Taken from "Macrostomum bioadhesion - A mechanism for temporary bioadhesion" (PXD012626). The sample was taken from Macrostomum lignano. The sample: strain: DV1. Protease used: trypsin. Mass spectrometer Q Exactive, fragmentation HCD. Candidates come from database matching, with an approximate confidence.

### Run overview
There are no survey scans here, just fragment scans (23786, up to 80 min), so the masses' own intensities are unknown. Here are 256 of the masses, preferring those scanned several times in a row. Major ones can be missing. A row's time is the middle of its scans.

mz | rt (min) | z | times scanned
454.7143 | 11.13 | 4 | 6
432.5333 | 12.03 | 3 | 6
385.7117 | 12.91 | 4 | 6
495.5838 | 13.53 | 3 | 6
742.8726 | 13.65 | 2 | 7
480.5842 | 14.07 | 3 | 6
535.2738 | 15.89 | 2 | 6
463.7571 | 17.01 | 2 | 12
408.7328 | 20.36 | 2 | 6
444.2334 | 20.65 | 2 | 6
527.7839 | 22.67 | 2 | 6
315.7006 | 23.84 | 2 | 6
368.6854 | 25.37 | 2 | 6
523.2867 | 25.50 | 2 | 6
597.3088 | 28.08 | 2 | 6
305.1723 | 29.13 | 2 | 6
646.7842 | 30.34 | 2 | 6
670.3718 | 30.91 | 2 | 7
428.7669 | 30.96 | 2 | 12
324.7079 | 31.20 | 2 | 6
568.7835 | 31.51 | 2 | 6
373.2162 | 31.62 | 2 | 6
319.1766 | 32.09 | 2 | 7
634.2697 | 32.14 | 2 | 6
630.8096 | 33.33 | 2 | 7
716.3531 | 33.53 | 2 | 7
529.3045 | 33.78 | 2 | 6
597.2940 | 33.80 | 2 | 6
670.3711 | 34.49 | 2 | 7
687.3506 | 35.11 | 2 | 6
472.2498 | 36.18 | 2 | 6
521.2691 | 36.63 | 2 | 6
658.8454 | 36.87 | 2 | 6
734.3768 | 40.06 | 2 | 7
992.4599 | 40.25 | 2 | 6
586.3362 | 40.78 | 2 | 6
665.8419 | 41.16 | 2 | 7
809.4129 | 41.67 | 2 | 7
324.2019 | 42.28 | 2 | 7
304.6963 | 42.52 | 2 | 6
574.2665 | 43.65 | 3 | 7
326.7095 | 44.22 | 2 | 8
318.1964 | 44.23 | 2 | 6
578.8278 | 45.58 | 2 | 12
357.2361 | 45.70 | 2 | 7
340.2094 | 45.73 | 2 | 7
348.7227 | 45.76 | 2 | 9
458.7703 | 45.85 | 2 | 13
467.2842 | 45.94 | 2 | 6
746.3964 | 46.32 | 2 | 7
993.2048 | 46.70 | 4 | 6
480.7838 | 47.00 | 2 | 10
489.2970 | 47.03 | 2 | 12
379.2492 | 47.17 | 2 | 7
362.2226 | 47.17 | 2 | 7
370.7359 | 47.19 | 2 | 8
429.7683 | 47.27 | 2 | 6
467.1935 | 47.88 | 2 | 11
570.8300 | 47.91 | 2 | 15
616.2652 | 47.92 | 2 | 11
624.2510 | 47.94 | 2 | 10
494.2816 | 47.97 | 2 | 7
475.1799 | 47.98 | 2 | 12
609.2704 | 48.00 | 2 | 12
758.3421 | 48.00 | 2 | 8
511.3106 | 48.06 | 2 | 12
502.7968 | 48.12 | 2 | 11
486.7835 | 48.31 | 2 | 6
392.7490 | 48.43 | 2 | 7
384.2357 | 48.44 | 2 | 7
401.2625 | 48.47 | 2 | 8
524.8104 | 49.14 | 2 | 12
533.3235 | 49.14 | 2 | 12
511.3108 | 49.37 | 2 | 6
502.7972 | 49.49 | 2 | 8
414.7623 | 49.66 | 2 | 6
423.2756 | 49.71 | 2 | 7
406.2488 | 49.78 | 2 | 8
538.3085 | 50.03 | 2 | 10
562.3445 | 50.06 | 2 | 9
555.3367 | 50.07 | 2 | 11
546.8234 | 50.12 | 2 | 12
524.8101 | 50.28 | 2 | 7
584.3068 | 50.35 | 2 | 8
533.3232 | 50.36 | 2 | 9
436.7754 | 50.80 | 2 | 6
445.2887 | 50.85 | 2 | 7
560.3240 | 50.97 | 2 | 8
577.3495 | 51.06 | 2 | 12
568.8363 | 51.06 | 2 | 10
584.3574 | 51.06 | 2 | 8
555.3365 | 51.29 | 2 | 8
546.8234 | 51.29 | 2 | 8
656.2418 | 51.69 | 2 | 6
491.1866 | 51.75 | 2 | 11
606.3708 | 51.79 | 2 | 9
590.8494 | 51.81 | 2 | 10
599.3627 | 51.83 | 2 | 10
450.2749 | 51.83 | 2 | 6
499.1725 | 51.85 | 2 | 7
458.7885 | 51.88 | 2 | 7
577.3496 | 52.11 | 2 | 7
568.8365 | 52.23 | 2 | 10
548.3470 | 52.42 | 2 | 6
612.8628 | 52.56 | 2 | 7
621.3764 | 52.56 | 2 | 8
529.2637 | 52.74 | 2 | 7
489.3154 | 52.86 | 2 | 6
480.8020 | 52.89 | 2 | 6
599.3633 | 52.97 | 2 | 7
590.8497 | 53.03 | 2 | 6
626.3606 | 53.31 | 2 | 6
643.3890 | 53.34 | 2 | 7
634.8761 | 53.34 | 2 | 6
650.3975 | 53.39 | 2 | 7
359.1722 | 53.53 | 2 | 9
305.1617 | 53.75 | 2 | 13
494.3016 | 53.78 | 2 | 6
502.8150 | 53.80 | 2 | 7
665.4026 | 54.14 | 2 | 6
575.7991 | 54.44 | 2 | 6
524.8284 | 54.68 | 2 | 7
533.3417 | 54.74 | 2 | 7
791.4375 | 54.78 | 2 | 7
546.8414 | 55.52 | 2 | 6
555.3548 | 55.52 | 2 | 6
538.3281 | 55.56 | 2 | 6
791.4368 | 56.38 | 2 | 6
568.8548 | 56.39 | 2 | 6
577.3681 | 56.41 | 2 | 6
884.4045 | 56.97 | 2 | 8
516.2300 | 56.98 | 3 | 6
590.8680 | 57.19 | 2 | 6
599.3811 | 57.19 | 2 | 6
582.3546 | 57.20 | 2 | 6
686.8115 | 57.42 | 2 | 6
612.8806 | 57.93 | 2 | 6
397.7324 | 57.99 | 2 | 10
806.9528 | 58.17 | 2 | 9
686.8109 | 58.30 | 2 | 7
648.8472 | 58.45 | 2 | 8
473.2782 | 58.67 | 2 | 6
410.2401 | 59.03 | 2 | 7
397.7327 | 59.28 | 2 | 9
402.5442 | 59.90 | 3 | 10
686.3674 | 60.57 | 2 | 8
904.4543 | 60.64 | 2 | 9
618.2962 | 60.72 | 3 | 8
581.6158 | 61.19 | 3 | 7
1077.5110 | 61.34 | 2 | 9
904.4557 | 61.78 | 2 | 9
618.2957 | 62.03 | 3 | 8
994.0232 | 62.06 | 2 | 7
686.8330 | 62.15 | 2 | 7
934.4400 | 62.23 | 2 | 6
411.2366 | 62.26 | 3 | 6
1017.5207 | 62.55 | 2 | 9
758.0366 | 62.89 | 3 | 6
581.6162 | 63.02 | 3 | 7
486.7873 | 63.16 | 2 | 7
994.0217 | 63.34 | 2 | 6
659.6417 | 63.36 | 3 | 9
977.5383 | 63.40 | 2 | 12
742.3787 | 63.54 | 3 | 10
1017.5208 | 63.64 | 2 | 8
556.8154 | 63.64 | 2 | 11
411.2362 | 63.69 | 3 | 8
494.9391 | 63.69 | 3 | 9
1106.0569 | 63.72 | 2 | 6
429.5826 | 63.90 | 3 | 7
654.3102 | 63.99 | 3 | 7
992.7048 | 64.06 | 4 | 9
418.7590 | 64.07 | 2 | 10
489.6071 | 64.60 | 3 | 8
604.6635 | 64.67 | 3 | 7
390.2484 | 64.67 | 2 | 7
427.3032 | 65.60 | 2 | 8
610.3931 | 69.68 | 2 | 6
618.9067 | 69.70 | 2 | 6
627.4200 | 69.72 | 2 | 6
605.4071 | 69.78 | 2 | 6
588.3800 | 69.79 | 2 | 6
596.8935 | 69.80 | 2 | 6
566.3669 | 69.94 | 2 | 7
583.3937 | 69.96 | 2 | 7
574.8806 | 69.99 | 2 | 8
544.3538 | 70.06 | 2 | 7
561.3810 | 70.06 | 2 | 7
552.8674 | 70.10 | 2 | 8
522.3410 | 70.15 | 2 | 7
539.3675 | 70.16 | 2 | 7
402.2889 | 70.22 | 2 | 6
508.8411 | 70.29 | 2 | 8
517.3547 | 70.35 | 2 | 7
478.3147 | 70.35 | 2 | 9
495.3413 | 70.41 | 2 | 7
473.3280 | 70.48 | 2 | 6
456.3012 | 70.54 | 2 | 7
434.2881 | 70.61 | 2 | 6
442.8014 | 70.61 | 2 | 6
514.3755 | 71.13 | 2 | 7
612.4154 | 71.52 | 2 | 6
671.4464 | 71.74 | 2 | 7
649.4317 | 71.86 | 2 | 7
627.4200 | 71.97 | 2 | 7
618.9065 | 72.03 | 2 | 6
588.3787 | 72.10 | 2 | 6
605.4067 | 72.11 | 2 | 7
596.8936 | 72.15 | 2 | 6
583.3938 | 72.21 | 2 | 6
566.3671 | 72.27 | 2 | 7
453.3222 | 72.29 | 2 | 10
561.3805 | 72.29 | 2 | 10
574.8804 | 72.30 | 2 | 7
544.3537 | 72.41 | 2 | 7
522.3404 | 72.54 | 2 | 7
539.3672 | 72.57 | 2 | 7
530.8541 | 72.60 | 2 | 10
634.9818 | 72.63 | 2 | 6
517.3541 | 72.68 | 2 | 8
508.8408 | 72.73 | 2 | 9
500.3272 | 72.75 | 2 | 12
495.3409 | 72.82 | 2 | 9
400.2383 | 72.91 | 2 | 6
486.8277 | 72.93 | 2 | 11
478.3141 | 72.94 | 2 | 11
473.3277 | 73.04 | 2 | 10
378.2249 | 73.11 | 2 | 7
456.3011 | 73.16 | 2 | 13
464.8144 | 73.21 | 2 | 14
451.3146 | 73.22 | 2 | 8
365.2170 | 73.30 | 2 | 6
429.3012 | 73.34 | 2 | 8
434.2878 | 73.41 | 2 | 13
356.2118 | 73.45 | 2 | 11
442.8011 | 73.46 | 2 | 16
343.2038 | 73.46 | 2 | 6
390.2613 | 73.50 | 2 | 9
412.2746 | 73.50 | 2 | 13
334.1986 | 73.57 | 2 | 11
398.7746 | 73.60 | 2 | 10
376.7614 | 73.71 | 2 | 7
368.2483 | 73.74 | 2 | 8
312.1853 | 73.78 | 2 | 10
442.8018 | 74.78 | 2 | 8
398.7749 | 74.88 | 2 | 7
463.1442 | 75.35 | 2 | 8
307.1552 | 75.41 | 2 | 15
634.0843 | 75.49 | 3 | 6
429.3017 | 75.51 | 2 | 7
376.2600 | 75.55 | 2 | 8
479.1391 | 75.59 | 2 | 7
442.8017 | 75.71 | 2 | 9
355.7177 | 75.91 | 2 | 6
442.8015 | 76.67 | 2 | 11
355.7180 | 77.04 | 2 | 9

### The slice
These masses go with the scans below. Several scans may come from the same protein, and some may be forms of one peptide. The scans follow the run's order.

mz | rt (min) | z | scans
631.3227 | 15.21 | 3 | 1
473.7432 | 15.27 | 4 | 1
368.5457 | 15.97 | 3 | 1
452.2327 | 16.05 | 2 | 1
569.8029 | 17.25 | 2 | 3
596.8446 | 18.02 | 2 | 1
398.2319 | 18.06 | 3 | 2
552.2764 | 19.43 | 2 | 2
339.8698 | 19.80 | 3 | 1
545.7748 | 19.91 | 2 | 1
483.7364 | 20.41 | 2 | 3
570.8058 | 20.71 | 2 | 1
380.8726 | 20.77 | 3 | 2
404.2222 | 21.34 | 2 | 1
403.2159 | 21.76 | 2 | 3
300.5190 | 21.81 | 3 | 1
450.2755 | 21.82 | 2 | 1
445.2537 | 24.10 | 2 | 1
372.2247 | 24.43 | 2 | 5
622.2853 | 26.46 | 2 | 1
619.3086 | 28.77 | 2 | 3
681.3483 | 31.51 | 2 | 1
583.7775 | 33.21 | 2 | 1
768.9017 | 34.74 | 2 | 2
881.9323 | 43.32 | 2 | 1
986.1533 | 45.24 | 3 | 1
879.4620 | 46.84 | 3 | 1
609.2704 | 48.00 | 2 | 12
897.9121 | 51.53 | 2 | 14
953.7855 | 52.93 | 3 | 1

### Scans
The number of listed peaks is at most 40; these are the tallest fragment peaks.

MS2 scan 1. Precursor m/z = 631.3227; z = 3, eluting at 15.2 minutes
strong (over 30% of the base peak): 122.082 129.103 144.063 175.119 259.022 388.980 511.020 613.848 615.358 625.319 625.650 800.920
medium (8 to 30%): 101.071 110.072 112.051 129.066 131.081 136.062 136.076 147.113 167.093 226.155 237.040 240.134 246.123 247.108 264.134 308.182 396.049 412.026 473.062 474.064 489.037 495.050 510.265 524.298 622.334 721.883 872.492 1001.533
First choice: QYGTSEPKEEKPNTKR
Posterior probability: 90%
Competing matches: none in contention
Annotated peaks:
mz,ion
101.071,a1
136.076,immonium Y
175.119,y1
264.134,a2
308.182,y5^2+
613.848,y10^2+
615.358,y5
625.319,prec-H2O^3+
625.650,prec-NH3^3+
721.883,y12^2+
800.920,y14^2+
872.492,y7
1001.533,y8

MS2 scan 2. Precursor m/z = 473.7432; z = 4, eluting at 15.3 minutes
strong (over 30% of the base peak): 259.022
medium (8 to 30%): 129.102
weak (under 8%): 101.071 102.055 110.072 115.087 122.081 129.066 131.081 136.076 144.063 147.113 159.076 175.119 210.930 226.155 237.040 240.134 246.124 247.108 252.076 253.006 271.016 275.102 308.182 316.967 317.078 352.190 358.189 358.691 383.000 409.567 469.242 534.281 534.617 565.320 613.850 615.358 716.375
The same neutral mass as scan 1, in a different charge state and at about the same time. Shared peaks include that scan's y1, y5, y5^2+ and y10^2+.
First choice: QYGTSEPKEEKPNTKR
Posterior probability: 90%
Competing matches: none in contention
Annotated peaks:
mz,ion
101.071,a1
102.055,immonium E
136.076,immonium Y
175.119,y1
275.102,b2-NH3
308.182,y5^2+
409.567,y10^3+
469.242,prec-H2O^4+
534.281,y14^3+
534.617,y14^3+ isotope
565.320,y9^2+
613.850,y10^2+
615.358,y5

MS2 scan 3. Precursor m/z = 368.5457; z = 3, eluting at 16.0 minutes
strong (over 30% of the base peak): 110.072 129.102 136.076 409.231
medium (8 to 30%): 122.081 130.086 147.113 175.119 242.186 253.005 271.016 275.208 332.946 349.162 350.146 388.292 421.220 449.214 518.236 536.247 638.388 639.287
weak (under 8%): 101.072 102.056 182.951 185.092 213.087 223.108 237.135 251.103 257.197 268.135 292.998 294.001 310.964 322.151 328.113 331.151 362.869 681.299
First choice: QTHVSYIKK
Posterior probability: 99%
Competing matches: none in contention
Annotated peaks:
mz,ion
101.072,a1
110.072,immonium H
129.102,y1-H2O
130.086,y1-NH3
136.076,immonium Y
147.113,y1
213.087,b2-NH3
223.108,int(SY-CO)
237.135,int(HV)
242.186,int(IK)
251.103,int(SY)
257.197,y2-H2O
268.135,b5-H2O^2+
275.208,y2
349.162,b3-H2O
350.146,b3-NH3
362.869,prec-NH3^3+
388.292,y3
449.214,b4-NH3
536.247,b5-NH3
638.388,y5

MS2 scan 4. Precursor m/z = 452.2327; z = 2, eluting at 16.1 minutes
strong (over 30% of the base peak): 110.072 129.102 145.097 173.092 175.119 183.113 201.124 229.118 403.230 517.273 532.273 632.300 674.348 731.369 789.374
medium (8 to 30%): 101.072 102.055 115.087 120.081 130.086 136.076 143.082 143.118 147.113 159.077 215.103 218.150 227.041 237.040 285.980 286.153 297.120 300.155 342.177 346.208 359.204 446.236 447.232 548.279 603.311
First choice: TAVDASPSR
Posterior probability: 98%
Competing matches: none in contention
Annotated peaks:
mz,ion
145.097,a2
159.077,int(AS)
173.092,b2
175.119,y1
215.103,int(VD)
342.177,y3-NH3
359.204,y3
446.236,y4
517.273,y5
632.300,y6
731.369,y7
Further peaks fit a co-eluting peptide: LDAAEGGAAK [z=2] - y1 147.113, y2 218.150, b2 229.118, b3 300.155, y4 346.208, y5 403.230, y6 532.273, y7 603.311, y8 674.348, y9 789.374

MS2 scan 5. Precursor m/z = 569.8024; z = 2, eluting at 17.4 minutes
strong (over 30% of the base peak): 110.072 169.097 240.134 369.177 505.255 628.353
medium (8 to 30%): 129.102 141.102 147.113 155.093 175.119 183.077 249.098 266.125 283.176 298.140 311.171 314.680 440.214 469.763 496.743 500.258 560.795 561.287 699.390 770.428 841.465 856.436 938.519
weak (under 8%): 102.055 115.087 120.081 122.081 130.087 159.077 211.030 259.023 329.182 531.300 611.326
First choice: [+42.0106]-SAPAAAPGGNRK
Posterior probability: 99%
Competing matches: none in contention
Annotated peaks:
mz,ion
102.055,a1
129.102,y1-H2O
130.087,y1-NH3
141.102,int(AP-CO)
147.113,y1
169.097,int(AP)
183.077,b2-H2O
240.134,int(APA)
298.140,b3
311.171,int(APAA)
314.680,y6^2+
369.177,b4
440.214,b5
469.763,y10^2+
531.300,y5
560.795,prec-H2O^2+
561.287,prec-NH3^2+
611.326,y6-NH3
628.353,y6
699.390,y7
770.428,y8
841.465,y9
938.519,y10

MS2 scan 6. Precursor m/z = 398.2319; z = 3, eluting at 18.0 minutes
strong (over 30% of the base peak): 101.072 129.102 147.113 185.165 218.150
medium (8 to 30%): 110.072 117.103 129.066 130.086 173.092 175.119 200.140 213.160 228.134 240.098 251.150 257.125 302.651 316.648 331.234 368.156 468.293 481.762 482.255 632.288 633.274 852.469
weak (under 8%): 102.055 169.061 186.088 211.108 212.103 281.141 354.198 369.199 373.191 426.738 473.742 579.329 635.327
First choice: IVQGAQQHLAK
Posterior probability: 99%
Competing matches: none in contention
Annotated peaks:
mz,ion
101.072,immonium Q
110.072,immonium H
129.066,int(GA)
129.102,y1-H2O
130.086,y1-NH3
147.113,y1
185.165,a2
186.088,int(QG)
200.140,y2-H2O
213.160,b2
218.150,y2
228.134,int(VQ)
251.150,int(HL)
257.125,int(QQ)
331.234,y3
354.198,y6-NH3^2+
426.738,y8^2+
468.293,y4
482.255,y9-NH3^2+
579.329,b6-H2O
852.469,y8

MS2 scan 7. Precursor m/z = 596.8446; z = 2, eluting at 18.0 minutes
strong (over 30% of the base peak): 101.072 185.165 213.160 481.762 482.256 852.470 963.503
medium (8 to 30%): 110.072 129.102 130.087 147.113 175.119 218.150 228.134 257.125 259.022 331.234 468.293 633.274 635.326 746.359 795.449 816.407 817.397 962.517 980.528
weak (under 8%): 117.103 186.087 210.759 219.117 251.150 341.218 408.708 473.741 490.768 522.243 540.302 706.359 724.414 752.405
Same neutral mass as scan 6, in a different charge state and at about the same time. The peaks in common include that scan's b2, y1, y2, y3, y4 and y8.
First choice: IVQGAQQHLAK
Posterior probability: 99%
Competing matches: none in contention
Annotated peaks:
mz,ion
101.072,immonium Q
110.072,immonium H
129.102,y1-H2O
130.087,y1-NH3
147.113,y1
185.165,a2
186.087,int(QG)
213.160,b2
218.150,y2
228.134,int(VQ)
251.150,int(HL)
257.125,int(QQ)
331.234,y3
341.218,b3
468.293,y4
482.256,y9-NH3^2+
490.768,y9^2+
540.302,y10^2+
724.414,y6
795.449,y7
852.470,y8
963.503,y9-NH3
980.528,y9

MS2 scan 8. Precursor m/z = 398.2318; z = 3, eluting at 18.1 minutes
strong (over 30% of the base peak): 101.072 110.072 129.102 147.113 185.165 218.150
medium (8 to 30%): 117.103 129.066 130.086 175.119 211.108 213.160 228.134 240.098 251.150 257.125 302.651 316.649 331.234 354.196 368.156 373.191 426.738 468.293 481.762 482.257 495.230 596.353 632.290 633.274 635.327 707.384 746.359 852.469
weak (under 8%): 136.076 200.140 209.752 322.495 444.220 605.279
Same precursor as scan 6 and at about the same time. Recurring here: that scan's b2, y1, y2, y3, y4, y8 and y8^2+.
First choice: IVQGAQQHLAK
Posterior probability: 99%
Competing matches: none in contention
Annotated peaks:
mz,ion
101.072,immonium Q
110.072,immonium H
129.066,int(GA)
129.102,y1-H2O
130.086,y1-NH3
147.113,y1
185.165,a2
200.140,y2-H2O
213.160,b2
218.150,y2
228.134,int(VQ)
251.150,int(HL)
257.125,int(QQ)
331.234,y3
354.196,y6-NH3^2+
426.738,y8^2+
468.293,y4
482.257,y9-NH3^2+
596.353,y5
707.384,b7-H2O
852.469,y8

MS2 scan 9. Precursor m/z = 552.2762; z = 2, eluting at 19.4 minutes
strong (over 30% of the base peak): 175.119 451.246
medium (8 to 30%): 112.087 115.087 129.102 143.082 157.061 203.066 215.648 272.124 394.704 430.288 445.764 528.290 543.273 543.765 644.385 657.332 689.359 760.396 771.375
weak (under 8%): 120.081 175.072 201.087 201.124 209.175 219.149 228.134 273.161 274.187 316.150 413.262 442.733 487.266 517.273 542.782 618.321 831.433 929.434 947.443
First choice: SDLNEDVRR
Posterior probability: 99%
Competing matches: none in contention
Annotated peaks:
mz,ion
112.087,immonium R-NH3
175.072,a2
175.119,y1
203.066,b2
228.134,int(LN)
273.161,y4^2+
316.150,b3
394.704,y6^2+
413.262,y3-NH3
430.288,y3
442.733,y7-NH3^2+
451.246,y7^2+
528.290,y4-NH3
543.273,prec-H2O^2+
543.765,prec-NH3^2+
657.332,y5-NH3
771.375,y6-NH3
929.434,b8

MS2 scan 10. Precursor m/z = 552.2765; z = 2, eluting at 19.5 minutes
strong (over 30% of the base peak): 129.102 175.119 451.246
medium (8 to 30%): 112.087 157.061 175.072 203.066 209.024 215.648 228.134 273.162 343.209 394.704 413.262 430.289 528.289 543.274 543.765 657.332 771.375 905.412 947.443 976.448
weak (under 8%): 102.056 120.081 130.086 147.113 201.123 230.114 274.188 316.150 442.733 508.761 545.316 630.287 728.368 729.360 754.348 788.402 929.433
Same precursor as scan 9 and at about the same time. Recurring here: that scan's b2, b3, b8, y1, y3, y4^2+, y6^2+ and y7^2+.
First choice: SDLNEDVRR
Posterior probability: 99%
Competing matches: none in contention
Annotated peaks:
mz,ion
102.056,immonium E
112.087,immonium R-NH3
175.072,a2
175.119,y1
203.066,b2
228.134,int(LN)
273.162,y4^2+
316.150,b3
394.704,y6^2+
413.262,y3-NH3
430.289,y3
442.733,y7-NH3^2+
451.246,y7^2+
508.761,y8^2+
528.289,y4-NH3
543.274,prec-H2O^2+
543.765,prec-NH3^2+
545.316,y4
657.332,y5-NH3
771.375,y6-NH3
788.402,y6
929.433,b8

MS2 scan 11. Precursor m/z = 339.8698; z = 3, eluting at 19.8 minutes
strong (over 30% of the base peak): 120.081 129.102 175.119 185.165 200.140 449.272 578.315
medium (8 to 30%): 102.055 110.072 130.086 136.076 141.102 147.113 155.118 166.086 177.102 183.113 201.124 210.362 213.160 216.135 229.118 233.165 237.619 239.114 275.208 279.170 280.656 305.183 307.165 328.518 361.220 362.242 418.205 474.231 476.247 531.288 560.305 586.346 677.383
First choice: NIIVESSKK
Posterior probability: 99%
Competing matches: none in contention
Annotated peaks:
mz,ion
102.055,immonium E
129.102,y1-H2O
130.086,y1-NH3
147.113,y1
200.140,a2
216.135,y4-H2O^2+
275.208,y2
280.656,y5-H2O^2+
362.242,y3
449.272,y4
560.305,y5-H2O
578.315,y5
677.383,y6

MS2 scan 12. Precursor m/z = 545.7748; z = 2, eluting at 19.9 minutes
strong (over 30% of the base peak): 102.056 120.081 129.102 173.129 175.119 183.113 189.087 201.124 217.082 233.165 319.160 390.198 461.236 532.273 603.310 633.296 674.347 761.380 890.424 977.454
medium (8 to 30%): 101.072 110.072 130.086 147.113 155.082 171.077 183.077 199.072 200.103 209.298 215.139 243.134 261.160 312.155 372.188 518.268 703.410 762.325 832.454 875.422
First choice: LSESAAAAAGDK
Posterior probability: 99%
Competing matches: none in contention
Annotated peaks:
mz,ion
102.056,immonium E
129.102,y1-H2O
130.086,y1-NH3
147.113,y1
173.129,a2
183.113,b2-H2O
189.087,int(SE-CO)
199.072,int(SE-H2O)
200.103,int(AAG)
201.124,b2
217.082,int(SE)
312.155,b3-H2O
319.160,y3
372.188,y4-H2O
390.198,y4
461.236,y5
532.273,y6
603.310,y7
674.347,y8
761.380,y9
890.424,y10
977.454,y11

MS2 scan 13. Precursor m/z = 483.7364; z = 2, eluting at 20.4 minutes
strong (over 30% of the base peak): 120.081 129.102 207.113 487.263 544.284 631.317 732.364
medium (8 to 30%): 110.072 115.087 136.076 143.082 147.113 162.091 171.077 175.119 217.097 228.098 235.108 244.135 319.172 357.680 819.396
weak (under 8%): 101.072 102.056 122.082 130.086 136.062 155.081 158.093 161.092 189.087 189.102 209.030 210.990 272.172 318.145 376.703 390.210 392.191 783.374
First choice: FSTSGPASGR
Posterior probability: 99%
Competing matches: none in contention
Annotated peaks:
mz,ion
120.081,immonium F
155.081,int(GP)
158.093,y1-NH3
161.092,int(ST-CO)
171.077,int(ST-H2O)
175.119,y1
189.087,int(ST)
207.113,a2
217.097,b2-H2O
235.108,b2
244.135,y5^2+
318.145,b3-H2O
319.172,y3
357.680,y8-H2O^2+
390.210,y4
487.263,y5
544.284,y6
631.317,y7
732.364,y8
819.396,y9

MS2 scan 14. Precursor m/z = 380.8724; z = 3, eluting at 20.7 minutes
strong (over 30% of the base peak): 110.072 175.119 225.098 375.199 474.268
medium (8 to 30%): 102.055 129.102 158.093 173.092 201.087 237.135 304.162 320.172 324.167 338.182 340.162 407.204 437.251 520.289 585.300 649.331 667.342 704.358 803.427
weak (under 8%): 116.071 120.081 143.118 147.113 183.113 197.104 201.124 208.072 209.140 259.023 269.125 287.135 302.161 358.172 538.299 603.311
First choice: LSHVTEVAER
Posterior probability: 99%
Competing matches: none in contention
Annotated peaks:
mz,ion
102.055,immonium E
110.072,immonium H
158.093,y1-NH3
173.092,int(AE-CO)
175.119,y1
183.113,b2-H2O
197.104,int(SH-CO)
201.087,int(AE)
201.124,b2
209.140,int(HV-CO)
225.098,int(SH)
237.135,int(HV)
287.135,y2-NH3
302.161,y5^2+
304.162,y2
320.172,b3-H2O
324.167,int(SHV)
338.182,b3
358.172,y3-NH3
375.199,y3
437.251,b4
474.268,y4
520.289,b5-H2O
538.299,b5
585.300,y5-H2O
603.311,y5
649.331,b6-H2O
667.342,b6
704.358,y6
803.427,y7

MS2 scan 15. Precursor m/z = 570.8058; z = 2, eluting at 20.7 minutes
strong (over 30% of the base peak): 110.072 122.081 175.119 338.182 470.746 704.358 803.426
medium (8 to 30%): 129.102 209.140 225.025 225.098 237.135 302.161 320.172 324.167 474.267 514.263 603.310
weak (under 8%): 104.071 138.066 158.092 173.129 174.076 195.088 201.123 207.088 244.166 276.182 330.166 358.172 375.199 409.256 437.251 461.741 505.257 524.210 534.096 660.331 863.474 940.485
The same neutral mass as scan 14, at another charge and at about the same time. The peaks in common include that scan's b4, y1, y3, y4, y5, y5^2+, y6 and y7.
First choice: LSHVTEVAER
Posterior probability: 99%
Competing matches: none in contention
Annotated peaks:
mz,ion
110.072,immonium H
158.092,y1-NH3
173.129,a2
175.119,y1
201.123,b2
207.088,int(SH-H2O)
209.140,int(HV-CO)
225.098,int(SH)
237.135,int(HV)
302.161,y5^2+
320.172,b3-H2O
324.167,int(SHV)
330.166,int(VTE)
338.182,b3
358.172,y3-NH3
375.199,y3
409.256,a4
437.251,b4
461.741,y8-H2O^2+
470.746,y8^2+
474.267,y4
505.257,y9-H2O^2+
514.263,y9^2+
603.310,y5
704.358,y6
803.426,y7
940.485,y8

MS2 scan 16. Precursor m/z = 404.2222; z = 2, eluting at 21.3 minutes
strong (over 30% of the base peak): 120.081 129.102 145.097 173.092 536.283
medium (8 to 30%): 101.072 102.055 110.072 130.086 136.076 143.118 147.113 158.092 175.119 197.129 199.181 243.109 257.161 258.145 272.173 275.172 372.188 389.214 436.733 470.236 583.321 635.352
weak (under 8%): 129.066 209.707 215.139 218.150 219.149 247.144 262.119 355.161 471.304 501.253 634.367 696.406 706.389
First choice: TAVFNQK
Posterior probability: 99%
Competing matches: none in contention
Annotated peaks:
mz,ion
101.072,immonium Q
120.081,immonium F
129.102,y1-H2O
130.086,y1-NH3
145.097,a2
147.113,y1
173.092,b2
219.149,int(VF-CO)
243.109,int(NQ)
247.144,int(VF)
257.161,y2-H2O
258.145,y2-NH3
262.119,int(FN)
275.172,y2
372.188,y3-NH3
389.214,y3
536.283,y4
635.352,y5
706.389,y6

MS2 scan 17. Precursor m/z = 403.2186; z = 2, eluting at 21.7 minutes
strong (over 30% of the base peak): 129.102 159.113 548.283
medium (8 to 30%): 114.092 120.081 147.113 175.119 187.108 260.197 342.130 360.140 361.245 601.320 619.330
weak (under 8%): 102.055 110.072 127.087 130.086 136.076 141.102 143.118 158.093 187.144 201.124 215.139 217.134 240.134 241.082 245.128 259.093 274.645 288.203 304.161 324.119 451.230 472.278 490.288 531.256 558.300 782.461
First choice: SVEETLK
Posterior probability: 95%
Competing matches: none in contention
Annotated peaks:
mz,ion
102.055,immonium E
129.102,y1-H2O
130.086,y1-NH3
147.113,y1
159.113,a2
187.108,b2
260.197,y2
342.130,int(EET-H2O)
360.140,int(EET)
361.245,y3
472.278,y4-H2O
490.288,y4
601.320,y5-H2O
619.330,y5

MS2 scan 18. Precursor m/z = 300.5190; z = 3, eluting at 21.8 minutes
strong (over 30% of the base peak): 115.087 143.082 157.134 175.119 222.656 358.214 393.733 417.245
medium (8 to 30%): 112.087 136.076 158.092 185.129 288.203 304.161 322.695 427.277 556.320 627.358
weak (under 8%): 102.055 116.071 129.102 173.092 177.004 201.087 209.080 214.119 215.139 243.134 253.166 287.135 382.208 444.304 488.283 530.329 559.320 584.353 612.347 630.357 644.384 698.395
First choice: LAAAELRR
Posterior probability: 99%
Competing matches: none in contention
Annotated peaks:
mz,ion
102.055,immonium E
112.087,immonium R-NH3
115.087,int(AA-CO)
143.082,int(AA)
157.134,a2
158.092,y1-NH3
173.092,int(AE-CO)
175.119,y1
185.129,b2
201.087,int(AE)
214.119,int(AAA)
215.139,int(EL-CO)
222.656,y3^2+
243.134,int(EL)
322.695,y5^2+
358.214,y6^2+
393.733,y7^2+
427.277,y3-NH3
444.304,y3
556.320,y4-NH3
627.358,y5-NH3
644.384,y5
698.395,y6-NH3

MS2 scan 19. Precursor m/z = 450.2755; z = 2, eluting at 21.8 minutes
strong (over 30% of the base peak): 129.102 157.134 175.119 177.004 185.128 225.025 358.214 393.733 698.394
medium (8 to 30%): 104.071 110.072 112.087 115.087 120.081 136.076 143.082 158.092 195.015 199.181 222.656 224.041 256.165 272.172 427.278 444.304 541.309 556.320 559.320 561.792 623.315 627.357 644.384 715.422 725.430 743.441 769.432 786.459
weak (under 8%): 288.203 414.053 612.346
Same neutral mass as scan 18, in a different charge state and at about the same time. Shared peaks include scan 18's b2, y1, y3, y5, y6^2+ and y7^2+.
First choice: LAAAELRR
Posterior probability: 95%
Competing matches: none in contention
Annotated peaks:
mz,ion
112.087,immonium R-NH3
115.087,int(AA-CO)
143.082,int(AA)
157.134,a2
158.092,y1-NH3
175.119,y1
185.128,b2
256.165,b3
358.214,y6^2+
393.733,y7^2+
427.278,y3-NH3
444.304,y3
556.320,y4-NH3
627.357,y5-NH3
644.384,y5
698.394,y6-NH3
715.422,y6
725.430,b7
769.432,y7-NH3
786.459,y7

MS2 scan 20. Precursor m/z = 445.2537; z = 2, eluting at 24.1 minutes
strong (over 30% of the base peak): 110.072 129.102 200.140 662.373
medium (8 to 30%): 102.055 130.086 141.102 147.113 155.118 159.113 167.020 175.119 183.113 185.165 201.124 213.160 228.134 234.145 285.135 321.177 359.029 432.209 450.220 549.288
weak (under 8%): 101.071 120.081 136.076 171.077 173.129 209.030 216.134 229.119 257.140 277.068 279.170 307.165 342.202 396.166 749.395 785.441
Relative to scan 11, this peptide measures about 128.09 Da lighter. Recurring here: scan 11's y1. Shifted by that mass: that scan's y3 to 234.145 (y2 here), y4 to 321.177 (y3 here), y5 to 450.220 (y4 here), y6 to 549.288 (y5 here).
First choice: NIIVESSK
Posterior probability: 99%
Competing matches: none in contention
Annotated peaks:
mz,ion
102.055,immonium E
129.102,y1-H2O
130.086,y1-NH3
147.113,y1
185.165,int(IV-CO)
200.140,a2
201.124,int(VE-CO)
213.160,int(IV)
216.134,y2-H2O
228.134,b2
229.119,int(VE)
234.145,y2
321.177,y3
342.202,int(IVE)
432.209,y4-H2O
450.220,y4
549.288,y5
662.373,y6

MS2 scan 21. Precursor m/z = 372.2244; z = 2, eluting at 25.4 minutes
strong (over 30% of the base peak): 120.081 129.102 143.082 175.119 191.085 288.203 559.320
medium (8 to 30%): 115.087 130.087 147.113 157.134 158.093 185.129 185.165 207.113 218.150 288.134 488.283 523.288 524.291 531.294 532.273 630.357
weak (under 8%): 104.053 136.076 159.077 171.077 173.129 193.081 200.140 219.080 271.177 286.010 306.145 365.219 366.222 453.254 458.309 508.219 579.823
Relative to scan 18, the neutral mass is about 156.10 Da lighter. Recurring here: scan 18's b2 and y1. Moved by the same mass: scan 18's y3 to 288.203 (y2 here), y5 to 488.283 (y4 here).
First choice: LAAAELR
Posterior probability: 85%
Competing matches: LAAAEIR - 10%
Annotated peaks, taking the likeliest candidate:
mz,ion
157.134,a2
158.093,y1-NH3
175.119,y1
185.129,b2
271.177,y2-NH3
288.203,y2
488.283,y4
559.320,y5
630.357,y6

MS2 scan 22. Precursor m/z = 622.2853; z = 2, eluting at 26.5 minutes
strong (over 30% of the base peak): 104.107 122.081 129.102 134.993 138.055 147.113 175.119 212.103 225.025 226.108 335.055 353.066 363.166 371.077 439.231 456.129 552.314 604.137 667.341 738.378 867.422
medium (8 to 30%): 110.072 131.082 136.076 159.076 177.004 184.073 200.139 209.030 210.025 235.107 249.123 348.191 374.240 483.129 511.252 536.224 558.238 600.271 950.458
First choice: ASAM[+15.9949]EADITYR
Posterior probability: 99%
Competing matches: none in contention
Annotated peaks:
mz,ion
131.082,a2
136.076,immonium Y
159.076,b2
175.119,y1
212.103,b3-H2O
439.231,y3
552.314,y4
667.341,y5
738.378,y6
867.422,y7
950.458,y8-CH4SO

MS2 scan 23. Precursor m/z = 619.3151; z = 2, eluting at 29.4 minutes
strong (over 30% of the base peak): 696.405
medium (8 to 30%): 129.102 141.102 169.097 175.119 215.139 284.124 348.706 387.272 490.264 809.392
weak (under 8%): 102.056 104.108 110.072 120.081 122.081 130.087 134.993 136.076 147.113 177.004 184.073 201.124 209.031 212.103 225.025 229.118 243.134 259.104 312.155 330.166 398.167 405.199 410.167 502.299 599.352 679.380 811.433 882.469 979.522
First choice: GSNPADPPDVIR
Posterior probability: 99%
Competing matches: none in contention
Annotated peaks:
mz,ion
141.102,int(PA-CO)
169.097,int(PA)
175.119,y1
212.103,int(NP)
259.104,b3
284.124,int(PAD)
312.155,int(PDV)
348.706,y6^2+
387.272,y3
398.167,int(NPAD)
410.167,b5-NH3
490.264,y9^2+
502.299,y4
599.352,y5
679.380,y6-NH3
696.405,y6
811.433,y7
882.469,y8
979.522,y9

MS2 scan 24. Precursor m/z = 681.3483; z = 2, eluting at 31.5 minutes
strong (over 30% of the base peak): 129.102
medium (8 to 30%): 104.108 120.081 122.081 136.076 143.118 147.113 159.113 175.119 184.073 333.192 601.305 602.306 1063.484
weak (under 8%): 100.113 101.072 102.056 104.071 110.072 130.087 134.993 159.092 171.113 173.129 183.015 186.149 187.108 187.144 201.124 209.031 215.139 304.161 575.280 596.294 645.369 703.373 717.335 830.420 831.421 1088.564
First choice: SVEETLKAAEER
Posterior probability: 75%
Competing matches: none in contention
Annotated peaks:
mz,ion
102.056,immonium E
159.113,a2
175.119,y1
187.108,b2
304.161,y2
575.280,y5
703.373,y6

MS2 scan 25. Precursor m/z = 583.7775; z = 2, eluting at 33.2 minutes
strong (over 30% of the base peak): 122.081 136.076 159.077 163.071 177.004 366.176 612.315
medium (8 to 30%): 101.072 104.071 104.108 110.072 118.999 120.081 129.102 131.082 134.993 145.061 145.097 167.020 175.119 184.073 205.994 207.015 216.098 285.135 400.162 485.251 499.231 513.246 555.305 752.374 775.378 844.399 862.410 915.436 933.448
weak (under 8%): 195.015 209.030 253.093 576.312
First choice: IDHFVYSAASG
Posterior probability: 99%
Competing matches: none in contention
Annotated peaks:
mz,ion
110.072,immonium H
120.081,immonium F
131.082,int(SA-CO)
136.076,immonium Y
145.061,y2-H2O
159.077,int(SA)
163.071,y2
216.098,y3-H2O
253.093,int(DH)
285.135,int(HF)
366.176,b3
400.162,int(DHF)
485.251,a4
499.231,int(DHFV)
513.246,b4
612.315,b5
775.378,b6
844.399,b7-H2O
862.410,b7
915.436,b8-H2O
933.448,b8

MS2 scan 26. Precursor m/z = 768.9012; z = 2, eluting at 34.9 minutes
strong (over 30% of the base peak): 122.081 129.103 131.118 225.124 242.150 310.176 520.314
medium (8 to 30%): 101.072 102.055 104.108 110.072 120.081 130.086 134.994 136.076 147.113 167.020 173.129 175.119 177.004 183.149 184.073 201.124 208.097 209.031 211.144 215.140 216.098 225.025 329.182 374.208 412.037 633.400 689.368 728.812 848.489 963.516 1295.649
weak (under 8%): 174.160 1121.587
First choice: LQSSSADSQLPIYK
Posterior probability: 99%
Competing matches: none in contention
Annotated peaks:
mz,ion
101.072,immonium Q
129.103,y1-H2O
130.086,y1-NH3
136.076,immonium Y
147.113,y1
183.149,int(LP-CO)
211.144,int(LP)
216.098,int(QS)
225.124,b2-NH3
242.150,b2
310.176,y2
329.182,b3
374.208,int(PIY)
520.314,y4
633.400,y5
848.489,y7
963.516,y8
1121.587,y10
1295.649,y12

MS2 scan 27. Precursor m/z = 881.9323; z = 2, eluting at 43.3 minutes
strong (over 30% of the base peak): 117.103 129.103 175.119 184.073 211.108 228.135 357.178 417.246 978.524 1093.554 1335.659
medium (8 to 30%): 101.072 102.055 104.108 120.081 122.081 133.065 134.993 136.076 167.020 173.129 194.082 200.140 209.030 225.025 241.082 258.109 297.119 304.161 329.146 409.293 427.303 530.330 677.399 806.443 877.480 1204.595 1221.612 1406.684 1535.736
First choice: VQEANQDTAEFILER
Posterior probability: 99%
Competing matches: none in contention
Annotated peaks:
mz,ion
101.072,immonium Q
102.055,immonium E
120.081,immonium F
175.119,y1
200.140,a2
211.108,b2-NH3
228.135,b2
258.109,int(QE)
304.161,y2
329.146,int(QEA)
357.178,b3
417.246,y3
530.330,y4
677.399,y5
806.443,y6
877.480,y7
978.524,y8
1093.554,y9
1204.595,y10-NH3
1221.612,y10
1335.659,y11
1406.684,y12
1535.736,y13

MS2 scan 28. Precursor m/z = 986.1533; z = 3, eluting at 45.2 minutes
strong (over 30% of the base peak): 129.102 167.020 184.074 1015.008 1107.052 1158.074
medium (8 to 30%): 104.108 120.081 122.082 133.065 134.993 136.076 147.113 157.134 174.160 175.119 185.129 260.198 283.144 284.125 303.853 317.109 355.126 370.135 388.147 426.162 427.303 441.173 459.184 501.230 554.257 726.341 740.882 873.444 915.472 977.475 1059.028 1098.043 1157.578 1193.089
First choice: LASGGDAATPSPGEAGTPSDLRSETEELLK
Posterior probability: 90%
Competing matches: none in contention
Annotated peaks:
mz,ion
129.102,y1-H2O
147.113,y1
157.134,a2
185.129,b2
260.198,y2
284.125,int(PGE)
317.109,int(SGGD)
501.230,b6
554.257,b7-H2O
726.341,b9-H2O
873.444,y16^2+
1015.008,y19^2+
1098.043,y21-H2O^2+
1107.052,y21^2+
1157.578,y22^2+
1158.074,y22^2+ isotope
1193.089,y23^2+

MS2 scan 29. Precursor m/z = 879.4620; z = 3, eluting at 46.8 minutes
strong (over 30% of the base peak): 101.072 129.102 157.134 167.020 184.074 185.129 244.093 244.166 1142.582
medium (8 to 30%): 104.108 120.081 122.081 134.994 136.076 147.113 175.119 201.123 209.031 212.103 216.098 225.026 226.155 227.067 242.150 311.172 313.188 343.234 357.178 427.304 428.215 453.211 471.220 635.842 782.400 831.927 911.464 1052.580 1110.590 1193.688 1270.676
First choice: not identified

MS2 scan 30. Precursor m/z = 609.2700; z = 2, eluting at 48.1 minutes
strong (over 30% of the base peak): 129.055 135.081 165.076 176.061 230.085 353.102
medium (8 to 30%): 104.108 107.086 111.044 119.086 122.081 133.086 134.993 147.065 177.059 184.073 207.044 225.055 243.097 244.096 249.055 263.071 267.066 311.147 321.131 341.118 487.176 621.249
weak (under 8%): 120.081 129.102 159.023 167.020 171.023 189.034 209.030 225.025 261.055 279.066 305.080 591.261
First choice: not identified

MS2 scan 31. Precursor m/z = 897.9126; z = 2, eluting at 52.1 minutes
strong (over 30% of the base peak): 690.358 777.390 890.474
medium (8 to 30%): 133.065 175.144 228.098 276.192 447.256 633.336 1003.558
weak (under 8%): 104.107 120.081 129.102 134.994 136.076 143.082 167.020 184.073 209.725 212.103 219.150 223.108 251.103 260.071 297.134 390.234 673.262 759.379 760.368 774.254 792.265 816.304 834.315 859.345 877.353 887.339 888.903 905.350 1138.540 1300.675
First choice: none found

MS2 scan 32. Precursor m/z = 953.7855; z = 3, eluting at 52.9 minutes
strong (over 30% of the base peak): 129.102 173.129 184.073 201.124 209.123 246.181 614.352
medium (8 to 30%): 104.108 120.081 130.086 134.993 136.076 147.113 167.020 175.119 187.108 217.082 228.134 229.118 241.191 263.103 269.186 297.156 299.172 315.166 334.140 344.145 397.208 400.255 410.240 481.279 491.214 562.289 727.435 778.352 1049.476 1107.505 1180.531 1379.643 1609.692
First choice: SLGGLAFDVEFIDDSGQSNKTDNSDVK as its M+1 isotope
Posterior probability: 90%
Competing matches: none in contention
Annotated peaks:
mz,ion
120.081,immonium F
129.102,y1-H2O
130.086,y1-NH3
147.113,y1
173.129,a2
201.124,b2
217.082,int(TD)
228.134,int(LGG)
229.118,int(VE)
246.181,y2
263.103,int(FD)
297.156,b4-H2O
299.172,int(GGLA)
315.166,b4
334.140,int(AFD)
344.145,int(DVE)
410.240,b5-H2O
481.279,b6-H2O
491.214,int(FDVE)
562.289,y5
778.352,y7
1049.476,y19^2+
1180.531,y21^2+
1379.643,y13
1609.692,y15

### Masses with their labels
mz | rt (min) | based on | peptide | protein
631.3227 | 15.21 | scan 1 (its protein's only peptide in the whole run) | QYGTSEPKEEKPNTKR | Uncharacterized protein (A0A267FG87) (rests on one peptide)
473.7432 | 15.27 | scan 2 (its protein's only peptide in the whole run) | QYGTSEPKEEKPNTKR | Uncharacterized protein (A0A267FG87) (rests on one peptide)
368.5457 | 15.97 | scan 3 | QTHVSYIKK | Lysosomal Pro-X carboxypeptidase (A0A1I8GD54)
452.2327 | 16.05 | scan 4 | TAVDASPSR | Stathmin (A0A267GXX2)
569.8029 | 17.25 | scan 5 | [+42.0106]-SAPAAAPGGNRK | Usp domain-containing protein (A0A1I8IC91)
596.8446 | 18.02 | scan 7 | IVQGAQQHLAK | Stathmin (A0A267GXX2)
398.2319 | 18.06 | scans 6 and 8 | IVQGAQQHLAK | Stathmin (A0A267GXX2)
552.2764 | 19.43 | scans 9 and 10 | SDLNEDVRR | ATP-dependent DNA helicase (A0A1I8H8S6)
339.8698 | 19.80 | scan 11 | NIIVESSKK | Usp domain-containing protein (A0A1I8IC91)
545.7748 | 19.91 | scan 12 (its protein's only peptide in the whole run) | LSESAAAAAGDK | Uroporphyrinogen decarboxylase (A0A1I8H7J5) (rests on one peptide)
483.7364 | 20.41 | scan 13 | FSTSGPASGR | Usp domain-containing protein (A0A1I8IC91)
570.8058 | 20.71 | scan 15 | LSHVTEVAER | Stathmin (A0A267GXX2)
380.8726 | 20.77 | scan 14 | LSHVTEVAER | Stathmin (A0A267GXX2)
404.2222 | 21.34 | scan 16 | TAVFNQK | Lysosomal Pro-X carboxypeptidase (A0A1I8GD54)
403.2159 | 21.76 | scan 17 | SVEETLK | Stathmin (A0A267GXX2)
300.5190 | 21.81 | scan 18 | LAAAELRR | Stathmin (A0A267GXX2)
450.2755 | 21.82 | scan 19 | LAAAELRR | Stathmin (A0A267GXX2)
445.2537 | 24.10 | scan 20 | NIIVESSK | Usp domain-containing protein (A0A1I8IC91)
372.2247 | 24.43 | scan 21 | LAAAELR | Stathmin (A0A267GXX2)
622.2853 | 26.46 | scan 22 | ASAM[+15.9949]EADITYR | Usp domain-containing protein (A0A1I8IC91)
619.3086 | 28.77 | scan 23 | GSNPADPPDVIR | Lysosomal Pro-X carboxypeptidase (A0A1I8GD54)
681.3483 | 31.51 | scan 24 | SVEETLKAAEER (uncertain) | Stathmin (A0A267GXX2), if the peptide is right
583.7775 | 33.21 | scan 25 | IDHFVYSAASG | Lysosomal Pro-X carboxypeptidase (A0A1I8GD54)
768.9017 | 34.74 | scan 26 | LQSSSADSQLPIYK | DLH domain-containing protein (A0A1I8J6U1)
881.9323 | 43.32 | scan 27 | VQEANQDTAEFILER | DLH domain-containing protein (A0A1I8J6U1)
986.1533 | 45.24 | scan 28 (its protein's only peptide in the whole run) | LASGGDAATPSPGEAGTPSDLRSETEELLK | Uncharacterized protein (A0A267FRA8) (rests on one peptide)
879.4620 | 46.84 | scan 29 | unlabelled | -
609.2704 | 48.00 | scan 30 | unlabelled | -
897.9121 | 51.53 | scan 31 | unlabelled | -
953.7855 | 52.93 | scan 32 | SLGGLAFDVEFIDDSGQSNKTDNSDVK as its M+1 isotope | Stathmin (A0A267GXX2)

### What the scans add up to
- Scans 3, 16, 23 and 25: 4 peptides of Lysosomal Pro-X carboxypeptidase (A0A1I8GD54). These scans cover residues 27-44, 455-466 and 469-477 of its 518 residues.
- Scans 4, 6, 7, 8, 14, 15, 17, 18, 19, 21 and 32: 7 peptides of Stathmin (BOX15_Mlig006966g1, A0A267GXX2). These scans cover residues 37-63, 71-79, 99-106, 121-130, 145-151 and 215-225 of its 251 residues. Scan 24 may belong here too.
- Scans 5, 11, 13, 20 and 22: 5 peptides of Usp domain-containing protein (A0A1I8IC91). These scans cover residues 2-13, 71-90 and 163-172 of its 179 residues.
- Scans 26 and 27: 2 peptides of DLH domain-containing protein (A0A1I8J6U1). These scans cover residues 30-43 and 239-253 of its 257 residues.